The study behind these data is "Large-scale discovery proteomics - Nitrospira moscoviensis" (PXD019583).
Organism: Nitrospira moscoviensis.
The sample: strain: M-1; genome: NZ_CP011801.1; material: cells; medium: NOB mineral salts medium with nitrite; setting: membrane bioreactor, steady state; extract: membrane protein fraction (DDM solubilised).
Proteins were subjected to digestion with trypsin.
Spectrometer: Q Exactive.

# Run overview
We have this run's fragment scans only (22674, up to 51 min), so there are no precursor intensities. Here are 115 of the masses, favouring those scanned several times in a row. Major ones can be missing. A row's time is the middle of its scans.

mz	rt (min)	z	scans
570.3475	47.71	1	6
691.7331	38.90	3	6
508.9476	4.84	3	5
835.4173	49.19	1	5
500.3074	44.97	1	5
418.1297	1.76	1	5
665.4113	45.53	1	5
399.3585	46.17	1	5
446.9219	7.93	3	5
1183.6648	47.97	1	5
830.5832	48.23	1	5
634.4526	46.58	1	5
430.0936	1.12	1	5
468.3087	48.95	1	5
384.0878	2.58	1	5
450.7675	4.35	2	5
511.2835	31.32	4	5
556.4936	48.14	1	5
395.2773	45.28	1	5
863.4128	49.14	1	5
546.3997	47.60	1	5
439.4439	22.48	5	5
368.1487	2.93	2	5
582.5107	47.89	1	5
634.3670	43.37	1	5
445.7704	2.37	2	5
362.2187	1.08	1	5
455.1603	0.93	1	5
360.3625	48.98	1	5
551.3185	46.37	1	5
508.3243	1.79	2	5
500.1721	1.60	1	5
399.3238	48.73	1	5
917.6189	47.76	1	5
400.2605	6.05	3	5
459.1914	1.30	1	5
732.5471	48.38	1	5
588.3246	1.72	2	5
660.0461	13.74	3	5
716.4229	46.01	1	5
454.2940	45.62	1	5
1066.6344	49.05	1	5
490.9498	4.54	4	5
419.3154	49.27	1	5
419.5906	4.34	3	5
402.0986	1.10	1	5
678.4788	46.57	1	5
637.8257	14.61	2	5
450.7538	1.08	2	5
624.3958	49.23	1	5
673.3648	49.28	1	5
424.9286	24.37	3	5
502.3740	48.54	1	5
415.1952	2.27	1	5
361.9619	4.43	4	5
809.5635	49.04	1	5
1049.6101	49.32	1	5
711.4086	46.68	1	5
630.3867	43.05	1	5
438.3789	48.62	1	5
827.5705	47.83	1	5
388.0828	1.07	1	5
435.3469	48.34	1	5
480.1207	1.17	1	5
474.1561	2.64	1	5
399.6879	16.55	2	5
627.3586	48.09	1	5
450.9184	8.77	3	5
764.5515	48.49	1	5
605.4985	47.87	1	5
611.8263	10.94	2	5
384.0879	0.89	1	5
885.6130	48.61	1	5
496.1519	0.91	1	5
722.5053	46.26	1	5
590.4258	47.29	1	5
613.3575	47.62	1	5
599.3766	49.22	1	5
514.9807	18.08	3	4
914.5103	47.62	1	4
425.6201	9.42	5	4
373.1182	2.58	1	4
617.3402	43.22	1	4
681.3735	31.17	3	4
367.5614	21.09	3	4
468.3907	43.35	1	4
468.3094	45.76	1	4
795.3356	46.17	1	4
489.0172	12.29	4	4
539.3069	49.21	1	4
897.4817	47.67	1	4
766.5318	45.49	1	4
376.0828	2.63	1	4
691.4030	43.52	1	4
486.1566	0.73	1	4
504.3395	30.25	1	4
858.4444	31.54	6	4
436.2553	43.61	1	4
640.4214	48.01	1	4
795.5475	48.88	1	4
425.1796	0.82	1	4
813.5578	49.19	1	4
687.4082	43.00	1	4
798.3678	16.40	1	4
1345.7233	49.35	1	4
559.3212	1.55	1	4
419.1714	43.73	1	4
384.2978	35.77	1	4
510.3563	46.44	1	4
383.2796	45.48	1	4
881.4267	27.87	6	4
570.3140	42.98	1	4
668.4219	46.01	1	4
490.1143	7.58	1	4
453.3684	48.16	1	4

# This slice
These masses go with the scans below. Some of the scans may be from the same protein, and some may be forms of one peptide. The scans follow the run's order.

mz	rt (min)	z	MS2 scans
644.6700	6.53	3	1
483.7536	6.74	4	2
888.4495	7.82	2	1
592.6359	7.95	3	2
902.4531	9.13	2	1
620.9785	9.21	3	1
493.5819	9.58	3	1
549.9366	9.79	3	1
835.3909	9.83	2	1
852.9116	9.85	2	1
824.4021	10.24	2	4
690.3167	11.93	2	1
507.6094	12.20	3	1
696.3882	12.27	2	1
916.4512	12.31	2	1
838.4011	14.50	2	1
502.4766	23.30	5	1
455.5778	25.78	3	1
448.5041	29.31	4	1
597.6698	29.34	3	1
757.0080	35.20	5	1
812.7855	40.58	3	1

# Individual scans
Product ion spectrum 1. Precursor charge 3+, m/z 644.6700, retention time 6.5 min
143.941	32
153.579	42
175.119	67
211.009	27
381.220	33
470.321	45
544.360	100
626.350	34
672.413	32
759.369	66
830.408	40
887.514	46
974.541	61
Assignment: KSVQSGGDAQSSQQGLAKR (prob. 90%)
From: Peptidoglycan-associated protein (pal, A0A0K2GHI3)
Marked peaks: y1 175.119, y5 544.360, y6 672.413, y8 887.514, y9 974.541, b8 759.369, b9 830.408, y4-NH3 470.321

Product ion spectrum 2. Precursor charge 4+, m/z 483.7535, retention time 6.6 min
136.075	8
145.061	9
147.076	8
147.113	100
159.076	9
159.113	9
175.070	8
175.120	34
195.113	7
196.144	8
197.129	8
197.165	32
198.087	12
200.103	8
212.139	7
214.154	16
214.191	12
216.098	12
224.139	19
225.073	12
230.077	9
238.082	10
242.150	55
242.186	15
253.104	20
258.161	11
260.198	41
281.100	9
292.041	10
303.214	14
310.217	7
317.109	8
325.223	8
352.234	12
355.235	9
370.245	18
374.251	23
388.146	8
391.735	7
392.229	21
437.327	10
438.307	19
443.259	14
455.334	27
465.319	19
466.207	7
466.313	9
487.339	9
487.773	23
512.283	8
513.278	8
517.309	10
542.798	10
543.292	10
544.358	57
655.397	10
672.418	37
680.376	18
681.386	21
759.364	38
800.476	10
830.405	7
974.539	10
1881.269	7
Same neutral mass as scan 1, at another charge and at about the same time. Recurring here: that scan's b8, b9, y1, y5, y6 and y9.
Assignment: KSVQSGGDAQSSQQGLAKR (prob. 99%)
From: Peptidoglycan-associated protein (pal, A0A0K2GHI3)
Marked peaks: y1 175.120, y2 303.214, y3 374.251, y4 487.339, y5 544.358, y6 672.418, y7 800.476, y9 974.539, y9++ 487.773, b4 443.259, b8 759.364, b9 830.405, y7-NH3++ 392.229, y10-H2O++ 542.798, y10-NH3++ 543.292, b5-H2O 512.283, int GGD 230.077, int GLA 242.150, int SGGD 317.109, int GLAK 370.245

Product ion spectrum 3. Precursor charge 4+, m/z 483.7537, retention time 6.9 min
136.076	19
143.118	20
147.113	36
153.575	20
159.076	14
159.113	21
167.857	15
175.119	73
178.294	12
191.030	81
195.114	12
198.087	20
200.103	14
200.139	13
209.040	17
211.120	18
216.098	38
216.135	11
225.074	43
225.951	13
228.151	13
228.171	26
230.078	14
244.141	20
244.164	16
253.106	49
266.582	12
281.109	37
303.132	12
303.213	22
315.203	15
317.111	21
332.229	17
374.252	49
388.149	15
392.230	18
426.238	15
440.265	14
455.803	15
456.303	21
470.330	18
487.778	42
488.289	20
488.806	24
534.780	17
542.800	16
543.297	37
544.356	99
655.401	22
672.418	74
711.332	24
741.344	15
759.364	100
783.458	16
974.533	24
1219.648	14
The same precursor as scan 2 and at about the same time. Recurring here: that scan's b8, y1, y2, y3, y5, y6, y9 and y9++.
Assignment: KSVQSGGDAQSSQQGLAKR (prob. 99%)
From: Peptidoglycan-associated protein (pal, A0A0K2GHI3)
Marked peaks: y1 175.119, y2 303.213, y3 374.252, y5 544.356, y6 672.418, y9 974.533, y9++ 487.778, b2 216.135, b3 315.203, b8 759.364, y7-NH3++ 392.230, y10-H2O++ 542.800, b4-NH3 426.238, int QS-H2O 198.087, int AQ 200.103, int AK 200.139, int QS 216.098, int GGD 230.078, int QSS 303.132, int SGGD 317.111

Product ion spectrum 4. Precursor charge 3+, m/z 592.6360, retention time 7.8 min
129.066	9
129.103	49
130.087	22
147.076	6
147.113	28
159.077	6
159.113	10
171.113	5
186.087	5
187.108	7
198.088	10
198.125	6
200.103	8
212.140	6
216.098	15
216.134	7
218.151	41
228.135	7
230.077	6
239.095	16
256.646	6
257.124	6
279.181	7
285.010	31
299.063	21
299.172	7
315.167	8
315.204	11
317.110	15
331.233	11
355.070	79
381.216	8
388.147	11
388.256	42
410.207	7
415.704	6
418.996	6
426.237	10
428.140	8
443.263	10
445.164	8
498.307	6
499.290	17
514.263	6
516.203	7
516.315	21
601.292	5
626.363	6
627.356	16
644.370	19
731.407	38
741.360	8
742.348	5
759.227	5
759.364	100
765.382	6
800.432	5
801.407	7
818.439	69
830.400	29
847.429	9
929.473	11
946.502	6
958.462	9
Compared with scan 2, the neutral mass is about 156.10 Da lighter. Shared peaks include scan 2's b4, b8 and b9. Shifted by that mass: scan 2's y2 to 147.113 (y1 here), y3 to 218.151 (y2 here), y4 to 331.233 (y3 here), y5 to 388.256 (y4 here), y6 to 516.315 (y5 here).
Assignment: KSVQSGGDAQSSQQGLAK (prob. 99%)
From: Peptidoglycan-associated protein (pal, A0A0K2GHI3)
Marked peaks: y1 147.113, y2 218.151, y3 331.233, y4 388.256, y5 516.315, y6 644.370, y7 731.407, y8 818.439, y9 946.502, b2 216.134, b3 315.204, b4 443.263, b8 759.364, b9 830.400, b9++ 415.704, b10 958.462, y1-H2O 129.103, y1-NH3 130.087, y5-NH3 499.290, y6-NH3 627.356, y8-H2O 800.432, y8-NH3 801.407, y9-NH3 929.473, b2-H2O 198.125, b4-NH3 426.237, b5-H2O++ 256.646, b8-H2O 741.360, b8-NH3 742.348, int SV-CO 159.113, int GL 171.113, int QG 186.087, int SV 187.108, int QS-H2O 198.088, int AQ 200.103, int QS 216.098, int VQ 228.135, int GGD 230.077, int QQ 257.124, int QGL 299.172, int SVQ 315.167, int SGGD 317.110

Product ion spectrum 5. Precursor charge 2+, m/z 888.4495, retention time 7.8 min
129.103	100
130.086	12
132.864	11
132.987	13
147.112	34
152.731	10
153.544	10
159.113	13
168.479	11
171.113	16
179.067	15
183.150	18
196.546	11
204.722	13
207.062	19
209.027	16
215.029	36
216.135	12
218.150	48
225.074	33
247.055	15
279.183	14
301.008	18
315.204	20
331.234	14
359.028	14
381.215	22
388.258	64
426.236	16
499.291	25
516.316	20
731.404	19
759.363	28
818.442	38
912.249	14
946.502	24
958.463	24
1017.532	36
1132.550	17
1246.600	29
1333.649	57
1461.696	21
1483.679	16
Same neutral mass as scan 4, at another charge and at about the same time. Recurring here: that scan's y1, y2, y3, y4, y5, y7, y8 and y9.
Assignment: KSVQSGGDAQSSQQGLAK (prob. 99%)
From: Peptidoglycan-associated protein (pal, A0A0K2GHI3)
Marked peaks: y1 147.112, y2 218.150, y3 331.234, y4 388.258, y5 516.316, y7 731.404, y8 818.442, y9 946.502, y10 1017.532, y11 1132.550, y13 1246.600, y14 1333.649, y15 1461.696, b2 216.135, b3 315.204, b8 759.363, b10 958.463, y1-H2O 129.103, y1-NH3 130.086, y5-NH3 499.291, b4-NH3 426.236, int GL 171.113

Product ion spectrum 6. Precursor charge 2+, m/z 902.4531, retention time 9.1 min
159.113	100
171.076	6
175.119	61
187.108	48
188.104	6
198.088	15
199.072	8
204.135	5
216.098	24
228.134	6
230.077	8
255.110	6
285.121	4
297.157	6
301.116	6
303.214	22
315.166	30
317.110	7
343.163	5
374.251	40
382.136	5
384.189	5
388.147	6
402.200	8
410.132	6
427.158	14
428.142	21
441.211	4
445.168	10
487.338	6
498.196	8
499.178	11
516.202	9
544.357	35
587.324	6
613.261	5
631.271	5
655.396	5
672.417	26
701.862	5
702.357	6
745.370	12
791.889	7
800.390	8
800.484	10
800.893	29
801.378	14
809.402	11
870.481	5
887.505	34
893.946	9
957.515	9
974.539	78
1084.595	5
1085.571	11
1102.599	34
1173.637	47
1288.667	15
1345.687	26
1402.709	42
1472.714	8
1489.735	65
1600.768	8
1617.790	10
Compared with scan 2, the neutral mass is about 128.09 Da lighter. Shared peaks include that scan's y1, y2, y3, y4, y5, y6, y7 and y9. Shifted by that mass: that scan's b4 to 315.166 (b3 here), b8 to 631.271 (b7 here).
Assignment: SVQSGGDAQSSQQGLAKR (prob. 99%)
From: Peptidoglycan-associated protein (pal, A0A0K2GHI3)
Marked peaks: y1 175.119, y2 303.214, y3 374.251, y4 487.338, y5 544.357, y6 672.417, y7 800.484, y8 887.505, y9 974.539, y10 1102.599, y11 1173.637, y11++ 587.324, y12 1288.667, y13 1345.687, y14 1402.709, y14++ 701.862, y15 1489.735, y15++ 745.370, y16 1617.790, y16++ 809.402, b2 187.108, b3 315.166, b4 402.200, b7 631.271, y6-NH3 655.396, y8-NH3 870.481, y9-NH3 957.515, y10-H2O 1084.595, y10-NH3 1085.571, y15-NH3 1472.714, y16-NH3 1600.768, y16-H2O++ 800.390, y16-NH3++ 800.893, b3-H2O 297.157, b4-H2O 384.189, b5-H2O 441.211, b7-H2O 613.261, a2 159.113, precursor-NH3++ 893.946, int QS-CO 188.104, int QS-H2O 198.088, int QS 216.098, int VQ 228.134, int GGD 230.077, int GGDA 301.116, int SGGD 317.110

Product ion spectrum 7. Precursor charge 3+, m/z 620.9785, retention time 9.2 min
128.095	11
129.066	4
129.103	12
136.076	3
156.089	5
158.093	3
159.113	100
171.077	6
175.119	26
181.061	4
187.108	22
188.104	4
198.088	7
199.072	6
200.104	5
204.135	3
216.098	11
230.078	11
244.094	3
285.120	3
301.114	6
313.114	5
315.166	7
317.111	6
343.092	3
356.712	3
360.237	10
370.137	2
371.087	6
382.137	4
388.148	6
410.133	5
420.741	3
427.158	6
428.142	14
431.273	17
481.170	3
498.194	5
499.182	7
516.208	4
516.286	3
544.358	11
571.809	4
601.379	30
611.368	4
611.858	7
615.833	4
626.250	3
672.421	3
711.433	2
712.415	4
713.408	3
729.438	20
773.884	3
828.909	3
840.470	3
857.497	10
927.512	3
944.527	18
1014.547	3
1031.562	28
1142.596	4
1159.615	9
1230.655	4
Relative to scan 6, the neutral mass is about 57.02 Da heavier. Recurring here: that scan's b2, b3 and y1. Moved by the same mass: scan 6's y2 to 360.237, y3 to 431.273, y4 to 544.358, y5 to 601.379, y6 to 729.438.
Assignment: SVQSGGDAQSSQQGLAK(cam)R (prob. 90%)
From: Peptidoglycan-associated protein (pal, A0A0K2GHI3)
Marked peaks: y1 175.119, y2 360.237, y3 431.273, y4 544.358, y5 601.379, y6 729.438, y7 857.497, y8 944.527, y9 1031.562, y9++ 516.286, y10 1159.615, y11 1230.655, y11++ 615.833, y15++ 773.884, b2 187.108, b3 315.166, y1-NH3 158.093, y6-NH3 712.415, y6-NH3++ 356.712, y7-NH3 840.470, y7-NH3++ 420.741, y10-NH3 1142.596, y16-H2O++ 828.909, a2 159.113, int QS-CO 188.104, int QS-H2O 198.088, int AQ 200.104, int QS 216.098, int GGD 230.078, int GDA 244.094, int GGDA 301.114, int SGGD 317.111

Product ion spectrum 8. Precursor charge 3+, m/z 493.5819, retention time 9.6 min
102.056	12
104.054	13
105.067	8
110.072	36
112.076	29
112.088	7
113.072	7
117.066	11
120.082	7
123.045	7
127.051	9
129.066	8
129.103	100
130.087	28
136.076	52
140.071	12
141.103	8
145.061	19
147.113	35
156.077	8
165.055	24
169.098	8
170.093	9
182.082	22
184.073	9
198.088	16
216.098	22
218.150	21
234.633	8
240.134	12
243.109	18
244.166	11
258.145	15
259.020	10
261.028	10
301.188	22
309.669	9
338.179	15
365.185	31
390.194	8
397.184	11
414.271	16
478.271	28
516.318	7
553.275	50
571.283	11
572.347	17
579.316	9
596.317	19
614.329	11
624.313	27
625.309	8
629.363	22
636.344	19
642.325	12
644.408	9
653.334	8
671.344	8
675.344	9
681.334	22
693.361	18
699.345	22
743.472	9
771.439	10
Assignment: EERVGAGSGGTLM(ox)AK (prob. 99%)
From: Peptidoglycan-associated protein (pal, A0A0K2GHI3)
Marked peaks: y1 147.113, y2 218.150, y3 365.185, y4 478.271, y5 579.316, y6 636.344, y7 693.361, y14++ 675.344, b5 571.283, b6 642.325, b7 699.345, y1-H2O 129.103, y1-NH3 130.087, y3-CH4SO 301.188, y4-CH4SO 414.271, y6-H2O++ 309.669, y7-CH4SO 629.363, y7-H2O++ 338.179, b3-H2O 397.184, b5-H2O 553.275, b6-H2O 624.313, b7-H2O 681.334, a1 102.056, a6 614.329, a7 671.344, int AGS-H2O 198.088, int AGS 216.098, immonium M 104.054, immonium R-NH3 112.088

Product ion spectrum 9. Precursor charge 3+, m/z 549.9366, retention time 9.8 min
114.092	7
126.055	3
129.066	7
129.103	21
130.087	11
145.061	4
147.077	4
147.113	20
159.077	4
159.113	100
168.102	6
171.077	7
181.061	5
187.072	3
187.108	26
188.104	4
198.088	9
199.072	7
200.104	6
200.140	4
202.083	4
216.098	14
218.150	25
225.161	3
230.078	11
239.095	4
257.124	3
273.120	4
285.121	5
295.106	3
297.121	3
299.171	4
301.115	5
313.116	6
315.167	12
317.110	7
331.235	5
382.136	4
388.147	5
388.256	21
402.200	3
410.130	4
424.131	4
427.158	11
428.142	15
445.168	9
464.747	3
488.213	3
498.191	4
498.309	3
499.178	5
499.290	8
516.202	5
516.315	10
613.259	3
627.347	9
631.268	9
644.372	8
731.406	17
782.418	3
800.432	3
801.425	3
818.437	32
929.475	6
Compared with scan 5, the neutral mass is about 128.10 Da lighter. Shared peaks include that scan's y1, y2, y3, y4, y5, y7 and y8. Moved by the same mass: scan 5's b3 to 187.108 (b2 here), b8 to 631.268 (b7 here).
Assignment: SVQSGGDAQSSQQGLAK (prob. 99%)
From: Peptidoglycan-associated protein (pal, A0A0K2GHI3)
Marked peaks: y1 147.113, y2 218.150, y3 331.235, y4 388.256, y5 516.315, y6 644.372, y7 731.406, y8 818.437, b2 187.108, b3 315.167, b4 402.200, b7 631.268, y1-H2O 129.103, y1-NH3 130.087, y2-H2O 200.140, y5-NH3 499.290, y6-NH3 627.347, y8-H2O 800.432, y9-NH3 929.475, y9-H2O++ 464.747, b7-H2O 613.259, a2 159.113, int SG 145.061, int DA-CO 159.077, int DA 187.072, int QS-CO 188.104, int QS-H2O 198.088, int AQ 200.104, int SGG 202.083, int QS 216.098, int GGD 230.078, int QQ 257.124, int QSG 273.120, int QGL 299.171, int GGDA 301.115, int SGGD 317.110

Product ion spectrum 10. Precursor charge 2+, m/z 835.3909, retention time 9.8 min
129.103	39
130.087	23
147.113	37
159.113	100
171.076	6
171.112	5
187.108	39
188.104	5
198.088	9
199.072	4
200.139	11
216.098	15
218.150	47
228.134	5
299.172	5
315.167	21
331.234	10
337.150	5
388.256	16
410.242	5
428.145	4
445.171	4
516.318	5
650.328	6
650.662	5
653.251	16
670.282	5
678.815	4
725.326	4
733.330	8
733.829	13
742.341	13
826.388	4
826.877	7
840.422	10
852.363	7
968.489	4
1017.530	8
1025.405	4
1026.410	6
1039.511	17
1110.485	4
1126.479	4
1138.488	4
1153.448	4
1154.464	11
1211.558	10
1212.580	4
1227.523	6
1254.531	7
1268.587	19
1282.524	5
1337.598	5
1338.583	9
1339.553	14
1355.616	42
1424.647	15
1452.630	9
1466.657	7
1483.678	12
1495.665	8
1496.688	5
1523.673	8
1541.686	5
Against scan 9, this peptide measures about 21.98 Da heavier. Recurring here: that scan's b2, b3, y1, y2, y3, y4 and y5. Shifted by that mass: scan 9's b7 to 653.251.
Assignment: SVQSGGDAQSSQQGLAK and a sodium ion in place of a proton (+21.982 Da), position not fixed by the fragments (prob. 90%)
From: Peptidoglycan-associated protein (pal, A0A0K2GHI3)
Marked peaks: y1 147.113, y2 218.150, y3 331.234, y4 388.256, y5 516.318, y10 1017.530, y12 1211.558, y13 1268.587, y14 1355.616, y15 1483.678, y15++ 742.341, b2 187.108, b3 315.167, b7 653.251, b11 1026.410, b12 1154.464, b13 1282.524, b14 1339.553, b15 1452.630, b16 1523.673, y1-H2O 129.103, y1-NH3 130.087, y2-H2O 200.139, y14-H2O 1337.598, y14-NH3 1338.583, y15-NH3 1466.657, y15-H2O++ 733.330, y15-NH3++ 733.829, a2 159.113, a12 1126.479, a13 1254.531, a15 1424.647, precursor-H2O++ 826.388, precursor-NH3++ 826.877, int GL 171.112, int QS-CO 188.104, int QS-H2O 198.088, int QS 216.098, int VQ 228.134, int QGL 299.172

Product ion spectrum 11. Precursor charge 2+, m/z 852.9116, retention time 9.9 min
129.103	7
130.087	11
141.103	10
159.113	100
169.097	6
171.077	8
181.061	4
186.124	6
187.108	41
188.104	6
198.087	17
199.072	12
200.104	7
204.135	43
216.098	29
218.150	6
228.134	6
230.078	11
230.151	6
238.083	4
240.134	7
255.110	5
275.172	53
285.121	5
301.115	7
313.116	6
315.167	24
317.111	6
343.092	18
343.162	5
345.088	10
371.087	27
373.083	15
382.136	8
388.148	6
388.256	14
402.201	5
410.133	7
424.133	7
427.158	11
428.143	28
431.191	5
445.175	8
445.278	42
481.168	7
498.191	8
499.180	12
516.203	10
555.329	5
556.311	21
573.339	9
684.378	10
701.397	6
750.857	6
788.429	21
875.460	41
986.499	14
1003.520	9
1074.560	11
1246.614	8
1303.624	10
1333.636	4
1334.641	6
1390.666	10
Assignment: no reliable match

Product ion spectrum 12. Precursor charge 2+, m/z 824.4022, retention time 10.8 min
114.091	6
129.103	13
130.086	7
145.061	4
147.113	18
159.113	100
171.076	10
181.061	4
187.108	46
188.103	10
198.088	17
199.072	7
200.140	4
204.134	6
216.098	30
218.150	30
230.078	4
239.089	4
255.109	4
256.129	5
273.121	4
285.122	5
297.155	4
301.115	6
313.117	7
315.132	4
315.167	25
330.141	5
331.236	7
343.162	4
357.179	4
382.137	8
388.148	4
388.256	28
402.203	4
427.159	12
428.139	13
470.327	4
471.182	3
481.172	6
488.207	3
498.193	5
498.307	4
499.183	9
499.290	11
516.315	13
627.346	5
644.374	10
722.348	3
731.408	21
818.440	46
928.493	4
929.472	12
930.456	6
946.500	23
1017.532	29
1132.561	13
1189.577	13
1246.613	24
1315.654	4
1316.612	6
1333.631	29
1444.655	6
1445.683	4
Same neutral mass as scan 9, in a different charge state. The peaks in common include that scan's y1, y2, y3, y4, y5, y6, y7 and y8.
Assignment: SVQSGGDAQSSQQGLAK (prob. 99%)
From: Peptidoglycan-associated protein (pal, A0A0K2GHI3)
Marked peaks: y1 147.113, y2 218.150, y3 331.236, y4 388.256, y5 516.315, y6 644.374, y7 731.408, y8 818.440, y9 946.500, y10 1017.532, y11 1132.561, y12 1189.577, y13 1246.613, y14 1333.631, b2 187.108, b3 315.167, b4 402.203, y1-H2O 129.103, y1-NH3 130.086, y2-H2O 200.140, y5-NH3 499.290, y6-NH3 627.346, y9-H2O 928.493, y9-NH3 929.472, y14-NH3 1316.612, y15-NH3 1444.655, y15-H2O++ 722.348, b3-H2O 297.155, a2 159.113, int SG 145.061, int QS-CO 188.103, int QS-H2O 198.088, int QS 216.098, int GGD 230.078, int QSG-H2O 255.109, int QSG 273.121, int GGDA 301.115, int DAQ 315.132, int QSGG 330.141

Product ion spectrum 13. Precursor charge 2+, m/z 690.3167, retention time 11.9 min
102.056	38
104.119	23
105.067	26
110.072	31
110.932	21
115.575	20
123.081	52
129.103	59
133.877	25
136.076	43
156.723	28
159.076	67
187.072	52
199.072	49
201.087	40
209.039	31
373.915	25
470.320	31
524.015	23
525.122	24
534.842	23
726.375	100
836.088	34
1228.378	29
Assignment: unidentified

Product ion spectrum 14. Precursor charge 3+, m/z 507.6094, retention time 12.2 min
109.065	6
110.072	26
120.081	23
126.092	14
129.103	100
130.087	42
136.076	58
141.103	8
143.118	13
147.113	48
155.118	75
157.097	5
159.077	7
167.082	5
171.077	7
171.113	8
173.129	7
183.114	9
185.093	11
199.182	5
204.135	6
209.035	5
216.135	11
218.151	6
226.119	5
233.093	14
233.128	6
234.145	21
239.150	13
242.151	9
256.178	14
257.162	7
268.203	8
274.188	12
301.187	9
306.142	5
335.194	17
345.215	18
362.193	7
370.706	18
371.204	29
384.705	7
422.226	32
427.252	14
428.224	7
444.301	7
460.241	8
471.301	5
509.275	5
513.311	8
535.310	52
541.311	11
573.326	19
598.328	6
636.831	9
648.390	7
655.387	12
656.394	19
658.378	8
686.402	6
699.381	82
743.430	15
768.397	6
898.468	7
Assignment: unidentified

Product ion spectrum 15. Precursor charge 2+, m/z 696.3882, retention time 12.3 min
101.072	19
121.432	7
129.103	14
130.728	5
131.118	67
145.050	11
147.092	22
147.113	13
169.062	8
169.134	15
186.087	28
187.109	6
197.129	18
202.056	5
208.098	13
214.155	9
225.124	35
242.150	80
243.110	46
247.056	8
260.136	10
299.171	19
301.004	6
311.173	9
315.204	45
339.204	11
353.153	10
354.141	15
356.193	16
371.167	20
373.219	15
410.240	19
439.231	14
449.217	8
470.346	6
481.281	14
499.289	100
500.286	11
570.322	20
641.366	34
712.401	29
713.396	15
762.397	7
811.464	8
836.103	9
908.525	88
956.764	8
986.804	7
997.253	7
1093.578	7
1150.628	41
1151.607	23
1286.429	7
Assignment: IQGGQPVAAAPSPAK (prob. 99%)
From: Light-independent protochlorophyllide reductase subunit B-like C-terminal domain-containing protein (NITMOv2_0340, A0A0K2G743)
Marked peaks: y1 147.113, y3 315.204, y5 499.289, y6 570.322, y7 641.366, y8 712.401, y9 811.464, y10 908.525, y13 1150.628, b2 242.150, b3 299.171, b4 356.193, y1-H2O 129.103, y5-H2O 481.281, b2-NH3 225.124, a2 214.155, int PV-CO 169.134, int QG 186.087, int PV 197.129, int QGG 243.110, int AAAP 311.173, int PVAA 339.204, int QGGQ 371.167, int PVAAA 410.240, immonium Q 101.072

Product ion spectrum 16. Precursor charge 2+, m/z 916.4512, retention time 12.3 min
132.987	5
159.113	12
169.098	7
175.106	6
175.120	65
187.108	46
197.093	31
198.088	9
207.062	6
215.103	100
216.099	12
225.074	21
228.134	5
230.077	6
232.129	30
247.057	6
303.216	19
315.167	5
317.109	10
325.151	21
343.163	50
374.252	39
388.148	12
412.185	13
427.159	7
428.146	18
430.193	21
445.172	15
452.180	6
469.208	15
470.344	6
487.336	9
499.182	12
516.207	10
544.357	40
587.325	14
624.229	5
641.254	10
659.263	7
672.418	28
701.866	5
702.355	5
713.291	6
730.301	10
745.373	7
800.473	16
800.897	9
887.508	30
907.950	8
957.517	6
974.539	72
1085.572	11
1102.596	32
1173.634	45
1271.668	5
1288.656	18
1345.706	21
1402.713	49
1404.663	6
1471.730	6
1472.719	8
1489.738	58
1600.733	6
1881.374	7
Against scan 6, this peptide measures about 28.00 Da heavier. Shared peaks include scan 6's y9, y10, y11, y11++, y12, y14, y15 and y15++. Moved by the same mass: that scan's b2 to 215.103, b3 to 343.163, b4 to 430.193, b7 to 659.263.
Assignment: (fo)-SVQSGGDAQSSQQGLAKR (prob. 85%)
From: Peptidoglycan-associated protein (pal, A0A0K2GHI3)
Marked peaks: y1 175.120, y2 303.216, y3 374.252, y4 487.336, y5 544.357, y6 672.418, y7 800.473, y8 887.508, y9 974.539, y10 1102.596, y11 1173.634, y11++ 587.325, y12 1288.656, y14 1402.713, y15 1489.738, y15++ 745.373, b2 215.103, b3 343.163, b4 430.193, b7 659.263, b8 730.301, y9-NH3 957.517, y10-NH3 1085.572, y15-H2O 1471.730, y15-NH3 1472.719, y16-NH3++ 800.897, b2-H2O 197.093, b3-H2O 325.151, b4-H2O 412.185, b5-H2O 469.208, b7-H2O 641.254, a2 187.108, a3 315.167, int QS-H2O 198.088, int QS 216.099, int VQ 228.134, int GGD 230.077, int SGGD 317.109

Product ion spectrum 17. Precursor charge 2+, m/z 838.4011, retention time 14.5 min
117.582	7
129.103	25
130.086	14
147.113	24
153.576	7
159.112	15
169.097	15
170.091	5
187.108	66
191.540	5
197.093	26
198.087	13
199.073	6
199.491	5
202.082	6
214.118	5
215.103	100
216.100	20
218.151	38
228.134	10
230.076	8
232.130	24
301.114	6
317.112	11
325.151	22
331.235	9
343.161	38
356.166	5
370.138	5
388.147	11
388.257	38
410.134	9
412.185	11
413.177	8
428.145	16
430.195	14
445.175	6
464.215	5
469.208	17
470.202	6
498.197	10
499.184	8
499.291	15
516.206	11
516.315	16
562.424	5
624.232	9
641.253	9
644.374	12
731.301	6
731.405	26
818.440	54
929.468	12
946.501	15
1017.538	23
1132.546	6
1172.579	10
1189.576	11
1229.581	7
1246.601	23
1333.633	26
Against scan 12, the neutral mass is about 28.00 Da heavier. Recurring here: that scan's y6, y7, y8, y9, y10, y12, y13 and y14. Moved by the same mass: that scan's b2 to 215.103, b3 to 343.161, b4 to 430.195.
Assignment: (fo)-SVQSGGDAQSSQQGLAK (prob. 85%)
From: Peptidoglycan-associated protein (pal, A0A0K2GHI3)
Marked peaks: y1 147.113, y2 218.151, y3 331.235, y4 388.257, y5 516.315, y6 644.374, y7 731.405, y8 818.440, y9 946.501, y10 1017.538, y12 1189.576, y13 1246.601, y14 1333.633, b2 215.103, b3 343.161, b4 430.195, y1-H2O 129.103, y1-NH3 130.086, y5-NH3 499.291, y9-NH3 929.468, y13-NH3 1229.581, b2-H2O 197.093, b3-H2O 325.151, b4-H2O 412.185, b5-H2O 469.208, b7-H2O 641.253, a2 187.108, int QS-H2O 198.087, int SGG 202.082, int QS 216.100, int VQ 228.134, int GGD 230.076, int GGDA 301.114, int SGGD 317.112

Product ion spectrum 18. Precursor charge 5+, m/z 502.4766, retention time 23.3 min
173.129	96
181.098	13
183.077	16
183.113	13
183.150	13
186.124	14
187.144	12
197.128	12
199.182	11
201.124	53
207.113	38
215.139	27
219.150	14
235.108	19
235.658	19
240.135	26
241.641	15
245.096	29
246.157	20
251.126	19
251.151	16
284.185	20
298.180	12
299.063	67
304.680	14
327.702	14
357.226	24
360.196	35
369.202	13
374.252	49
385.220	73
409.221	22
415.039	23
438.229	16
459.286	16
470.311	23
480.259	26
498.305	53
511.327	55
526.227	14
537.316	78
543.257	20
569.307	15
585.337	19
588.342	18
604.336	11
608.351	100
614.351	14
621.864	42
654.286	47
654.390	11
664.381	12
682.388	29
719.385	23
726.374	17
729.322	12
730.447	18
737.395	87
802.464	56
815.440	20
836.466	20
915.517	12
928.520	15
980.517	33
Assignment: LDRLPSFVKPM(ox)VQGSVEAYARK isolated at M+1 (prob. 99%)
From: Light-independent protochlorophyllide reductase subunit B-like C-terminal domain-containing protein (NITMOv2_0340, A0A0K2G743)
Marked peaks: y3 374.252, y4 537.316, y5 608.351, y5++ 304.680, y6 737.395, y6++ 369.202, y7 836.466, y9 980.517, y13++ 726.374, b3 385.220, b4 498.305, b5++ 298.180, b6 682.388, b8 928.520, y6-H2O 719.385, y6-H2O++ 360.196, b6-H2O 664.381, a2 201.124, a3 357.226, a4 470.311, int SF-CO 207.113, int SF 235.108, int PM(ox) 245.096

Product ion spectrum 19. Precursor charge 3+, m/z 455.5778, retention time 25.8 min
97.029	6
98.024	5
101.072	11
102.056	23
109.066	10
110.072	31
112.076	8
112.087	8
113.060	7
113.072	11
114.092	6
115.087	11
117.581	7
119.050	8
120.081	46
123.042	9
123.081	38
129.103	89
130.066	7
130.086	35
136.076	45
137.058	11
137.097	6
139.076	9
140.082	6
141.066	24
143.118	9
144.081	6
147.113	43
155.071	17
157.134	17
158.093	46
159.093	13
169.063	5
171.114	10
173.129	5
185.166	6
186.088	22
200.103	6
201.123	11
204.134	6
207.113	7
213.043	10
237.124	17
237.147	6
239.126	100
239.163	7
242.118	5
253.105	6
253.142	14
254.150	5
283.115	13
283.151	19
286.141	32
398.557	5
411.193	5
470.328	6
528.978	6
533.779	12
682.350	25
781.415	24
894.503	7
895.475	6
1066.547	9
Assignment: NAIGDIVSRYEK (prob. 99%)
From: Nucleoside diphosphate kinase (ndk, A0A0K2GCA5)
Marked peaks: y1 147.113, y5 682.350, y6 781.415, y7 894.503, y9 1066.547, y9++ 533.779, b2 186.088, y1-H2O 129.103, y1-NH3 130.086, y2-NH3++ 130.066, b2-NH3 169.063, a2 158.093, int IGD 286.141, immonium E 102.056, immonium R-NH3 112.087, immonium Y 136.076

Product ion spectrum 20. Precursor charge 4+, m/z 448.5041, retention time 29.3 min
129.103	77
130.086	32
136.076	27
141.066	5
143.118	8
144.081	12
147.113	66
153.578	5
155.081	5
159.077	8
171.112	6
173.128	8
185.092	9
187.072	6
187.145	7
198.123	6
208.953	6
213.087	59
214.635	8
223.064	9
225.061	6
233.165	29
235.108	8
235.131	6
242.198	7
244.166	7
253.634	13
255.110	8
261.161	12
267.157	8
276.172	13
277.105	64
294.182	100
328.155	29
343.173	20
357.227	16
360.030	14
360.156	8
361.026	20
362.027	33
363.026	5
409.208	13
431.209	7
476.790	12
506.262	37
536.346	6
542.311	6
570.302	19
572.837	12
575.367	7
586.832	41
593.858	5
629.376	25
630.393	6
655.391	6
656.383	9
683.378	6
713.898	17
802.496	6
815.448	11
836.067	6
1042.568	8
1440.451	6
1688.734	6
Assignment: ADRIGGLLRYGIPDFK (prob. 99%)
From: Glutamate synthase [NADPH] small chain (gltD, A0A0K2GGQ9)
Marked peaks: y1 147.113, y2 294.182, y3 409.208, y4 506.262, y4++ 253.634, b2 187.072, b3 343.173, b6 570.302, b7 683.378, b9++ 476.790, b11++ 586.832, y1-H2O 129.103, y1-NH3 130.086, y2-H2O 276.172, a2 159.077, a7 655.391, int PDF 360.156, immonium Y 136.076

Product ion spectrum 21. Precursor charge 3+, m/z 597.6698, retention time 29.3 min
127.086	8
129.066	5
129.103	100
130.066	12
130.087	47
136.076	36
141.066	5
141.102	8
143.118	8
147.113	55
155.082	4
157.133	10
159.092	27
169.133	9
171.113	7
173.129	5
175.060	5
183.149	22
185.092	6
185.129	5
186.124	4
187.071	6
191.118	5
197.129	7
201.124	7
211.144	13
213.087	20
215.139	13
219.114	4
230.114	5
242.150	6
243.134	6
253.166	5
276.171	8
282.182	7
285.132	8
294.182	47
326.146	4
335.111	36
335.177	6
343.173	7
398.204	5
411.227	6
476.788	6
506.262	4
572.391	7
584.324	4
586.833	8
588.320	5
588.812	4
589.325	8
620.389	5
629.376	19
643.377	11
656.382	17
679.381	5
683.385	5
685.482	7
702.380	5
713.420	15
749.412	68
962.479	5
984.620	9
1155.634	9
The same neutral mass as scan 20, at another charge and at about the same time. Shared peaks include scan 20's b2, b3, b7, b9++, b11++, y1, y2 and y4.
Assignment: ADRIGGLLRYGIPDFK (prob. 99%)
From: Glutamate synthase [NADPH] small chain (gltD, A0A0K2GGQ9)
Marked peaks: y1 147.113, y2 294.182, y4 506.262, b2 187.071, b3 343.173, b7 683.385, b9++ 476.788, b11++ 586.833, b12++ 643.377, b14++ 749.412, y1-H2O 129.103, y1-NH3 130.087, y2-H2O 276.171, b3-NH3 326.146, b11-NH3 1155.634, immonium Y 136.076

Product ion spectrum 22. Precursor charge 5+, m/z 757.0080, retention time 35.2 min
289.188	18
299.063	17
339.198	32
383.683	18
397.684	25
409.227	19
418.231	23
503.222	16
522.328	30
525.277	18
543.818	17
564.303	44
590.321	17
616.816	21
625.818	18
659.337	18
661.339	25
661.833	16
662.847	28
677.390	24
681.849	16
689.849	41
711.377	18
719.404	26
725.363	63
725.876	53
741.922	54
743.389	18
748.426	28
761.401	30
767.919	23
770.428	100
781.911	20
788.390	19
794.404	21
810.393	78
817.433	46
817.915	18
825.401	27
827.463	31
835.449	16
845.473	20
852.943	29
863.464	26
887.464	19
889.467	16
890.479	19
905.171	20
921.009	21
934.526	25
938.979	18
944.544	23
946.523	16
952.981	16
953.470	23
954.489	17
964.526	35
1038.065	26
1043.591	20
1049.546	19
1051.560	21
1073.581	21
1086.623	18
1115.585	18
Assignment: RHAAQLASVDSNAGALAAFSTSIGPAIDLRDAAGTLAAK isolated at M+2 (prob. 99%)
From: Uncharacterized protein (NITMOv2_2242, A0A0K2GCI4)
Marked peaks: y3 289.188, y9 817.433, y9++ 409.227, y11 1086.623, y11++ 543.818, y15++ 741.922, y16++ 770.428, y19++ 921.009, y20++ 964.526, y21++ 1038.065, y22++ 1073.581, b5 564.303, b6 677.390, b6++ 339.198, b7 748.426, b8 835.449, b8++ 418.231, b9 934.526, b10 1049.546, b10++ 525.277, b12++ 625.818, b13++ 661.339, b14++ 689.849, b15++ 725.363, b16++ 781.911, b18++ 852.943, b12-H2O++ 616.816

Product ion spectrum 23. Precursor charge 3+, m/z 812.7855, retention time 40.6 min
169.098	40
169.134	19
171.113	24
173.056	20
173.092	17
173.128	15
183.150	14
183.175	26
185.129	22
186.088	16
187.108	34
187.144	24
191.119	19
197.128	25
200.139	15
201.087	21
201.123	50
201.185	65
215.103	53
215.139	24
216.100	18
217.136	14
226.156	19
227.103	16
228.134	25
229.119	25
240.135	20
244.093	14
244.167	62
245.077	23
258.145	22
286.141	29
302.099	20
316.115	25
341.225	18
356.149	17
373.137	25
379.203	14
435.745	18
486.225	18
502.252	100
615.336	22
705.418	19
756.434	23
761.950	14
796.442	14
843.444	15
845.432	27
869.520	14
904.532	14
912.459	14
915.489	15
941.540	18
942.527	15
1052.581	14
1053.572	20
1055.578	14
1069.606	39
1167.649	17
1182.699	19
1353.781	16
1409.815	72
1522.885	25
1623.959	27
Assignment: VDLGDEALTIGGLIQEELGRIPK (prob. 90%)
From: HlyC/CorC family transporter (NITMOv2_2300, A0A0K2GCM9)
Marked peaks: y2 244.167, y8 941.540, y9 1069.606, y10 1182.699, y13 1409.815, y13++ 705.418, y14 1522.885, y14++ 761.950, y15 1623.959, y17++ 904.532, b2 215.103, y2-H2O 226.156, y9-NH3 1052.581, a2 187.108, int IGG 228.134, int DLG 286.141, int GDE 302.099, int DEA 316.115, int GDEA 373.137

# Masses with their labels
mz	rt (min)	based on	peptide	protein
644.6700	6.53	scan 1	KSVQSGGDAQSSQQGLAKR	pal
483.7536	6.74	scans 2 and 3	KSVQSGGDAQSSQQGLAKR	pal
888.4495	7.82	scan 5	KSVQSGGDAQSSQQGLAK	pal
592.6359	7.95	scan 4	KSVQSGGDAQSSQQGLAK	pal
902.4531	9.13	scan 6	SVQSGGDAQSSQQGLAKR	pal
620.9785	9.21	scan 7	SVQSGGDAQSSQQGLAK(cam)R	pal
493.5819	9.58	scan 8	EERVGAGSGGTLM(ox)AK	pal
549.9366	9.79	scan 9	SVQSGGDAQSSQQGLAK	pal
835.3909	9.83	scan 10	SVQSGGDAQSSQQGLAK and a sodium ion in place of a proton (+21.982 Da), position not fixed by the fragments	pal
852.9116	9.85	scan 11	unknown	-
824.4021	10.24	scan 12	SVQSGGDAQSSQQGLAK	pal
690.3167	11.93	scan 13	unknown	-
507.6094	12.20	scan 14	unknown	-
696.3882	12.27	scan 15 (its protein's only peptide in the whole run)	IQGGQPVAAAPSPAK	Light-independent protochlorophyllide reductase subunit B-like C-terminal domain-containing protein (A0A0K2G743) (rests on one peptide)
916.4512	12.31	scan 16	(fo)-SVQSGGDAQSSQQGLAKR	pal
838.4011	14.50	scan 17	(fo)-SVQSGGDAQSSQQGLAK	pal
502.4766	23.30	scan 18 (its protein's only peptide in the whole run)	LDRLPSFVKPM(ox)VQGSVEAYARK isolated at M+1	Light-independent protochlorophyllide reductase subunit B-like C-terminal domain-containing protein (A0A0K2G743) (rests on one peptide)
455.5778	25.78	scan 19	NAIGDIVSRYEK	ndk
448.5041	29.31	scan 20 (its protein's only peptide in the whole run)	ADRIGGLLRYGIPDFK	gltD (rests on one peptide)
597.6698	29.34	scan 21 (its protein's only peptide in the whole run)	ADRIGGLLRYGIPDFK	gltD (rests on one peptide)
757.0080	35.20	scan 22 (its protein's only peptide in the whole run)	RHAAQLASVDSNAGALAAFSTSIGPAIDLRDAAGTLAAK isolated at M+2	Uncharacterized protein (A0A0K2GCI4) (rests on one peptide)
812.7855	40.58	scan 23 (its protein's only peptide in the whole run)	VDLGDEALTIGGLIQEELGRIPK	HlyC/CorC family transporter (A0A0K2GCM9) (rests on one peptide)

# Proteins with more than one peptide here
- Scans 1, 2, 3, 4, 5, 6, 7, 8, 9, 10, 12, 16 and 17: 5 peptides of Peptidoglycan-associated protein (pal, A0A0K2GHI3). These scans cover residues 27-45 and 98-112 of its 246 residues.
- Scans 15 and 18: 2 peptides of Light-independent protochlorophyllide reductase subunit B-like C-terminal domain-containing protein (NITMOv2_0340, A0A0K2G743). These scans cover residues 93-107 and 154-175 of its 250 residues.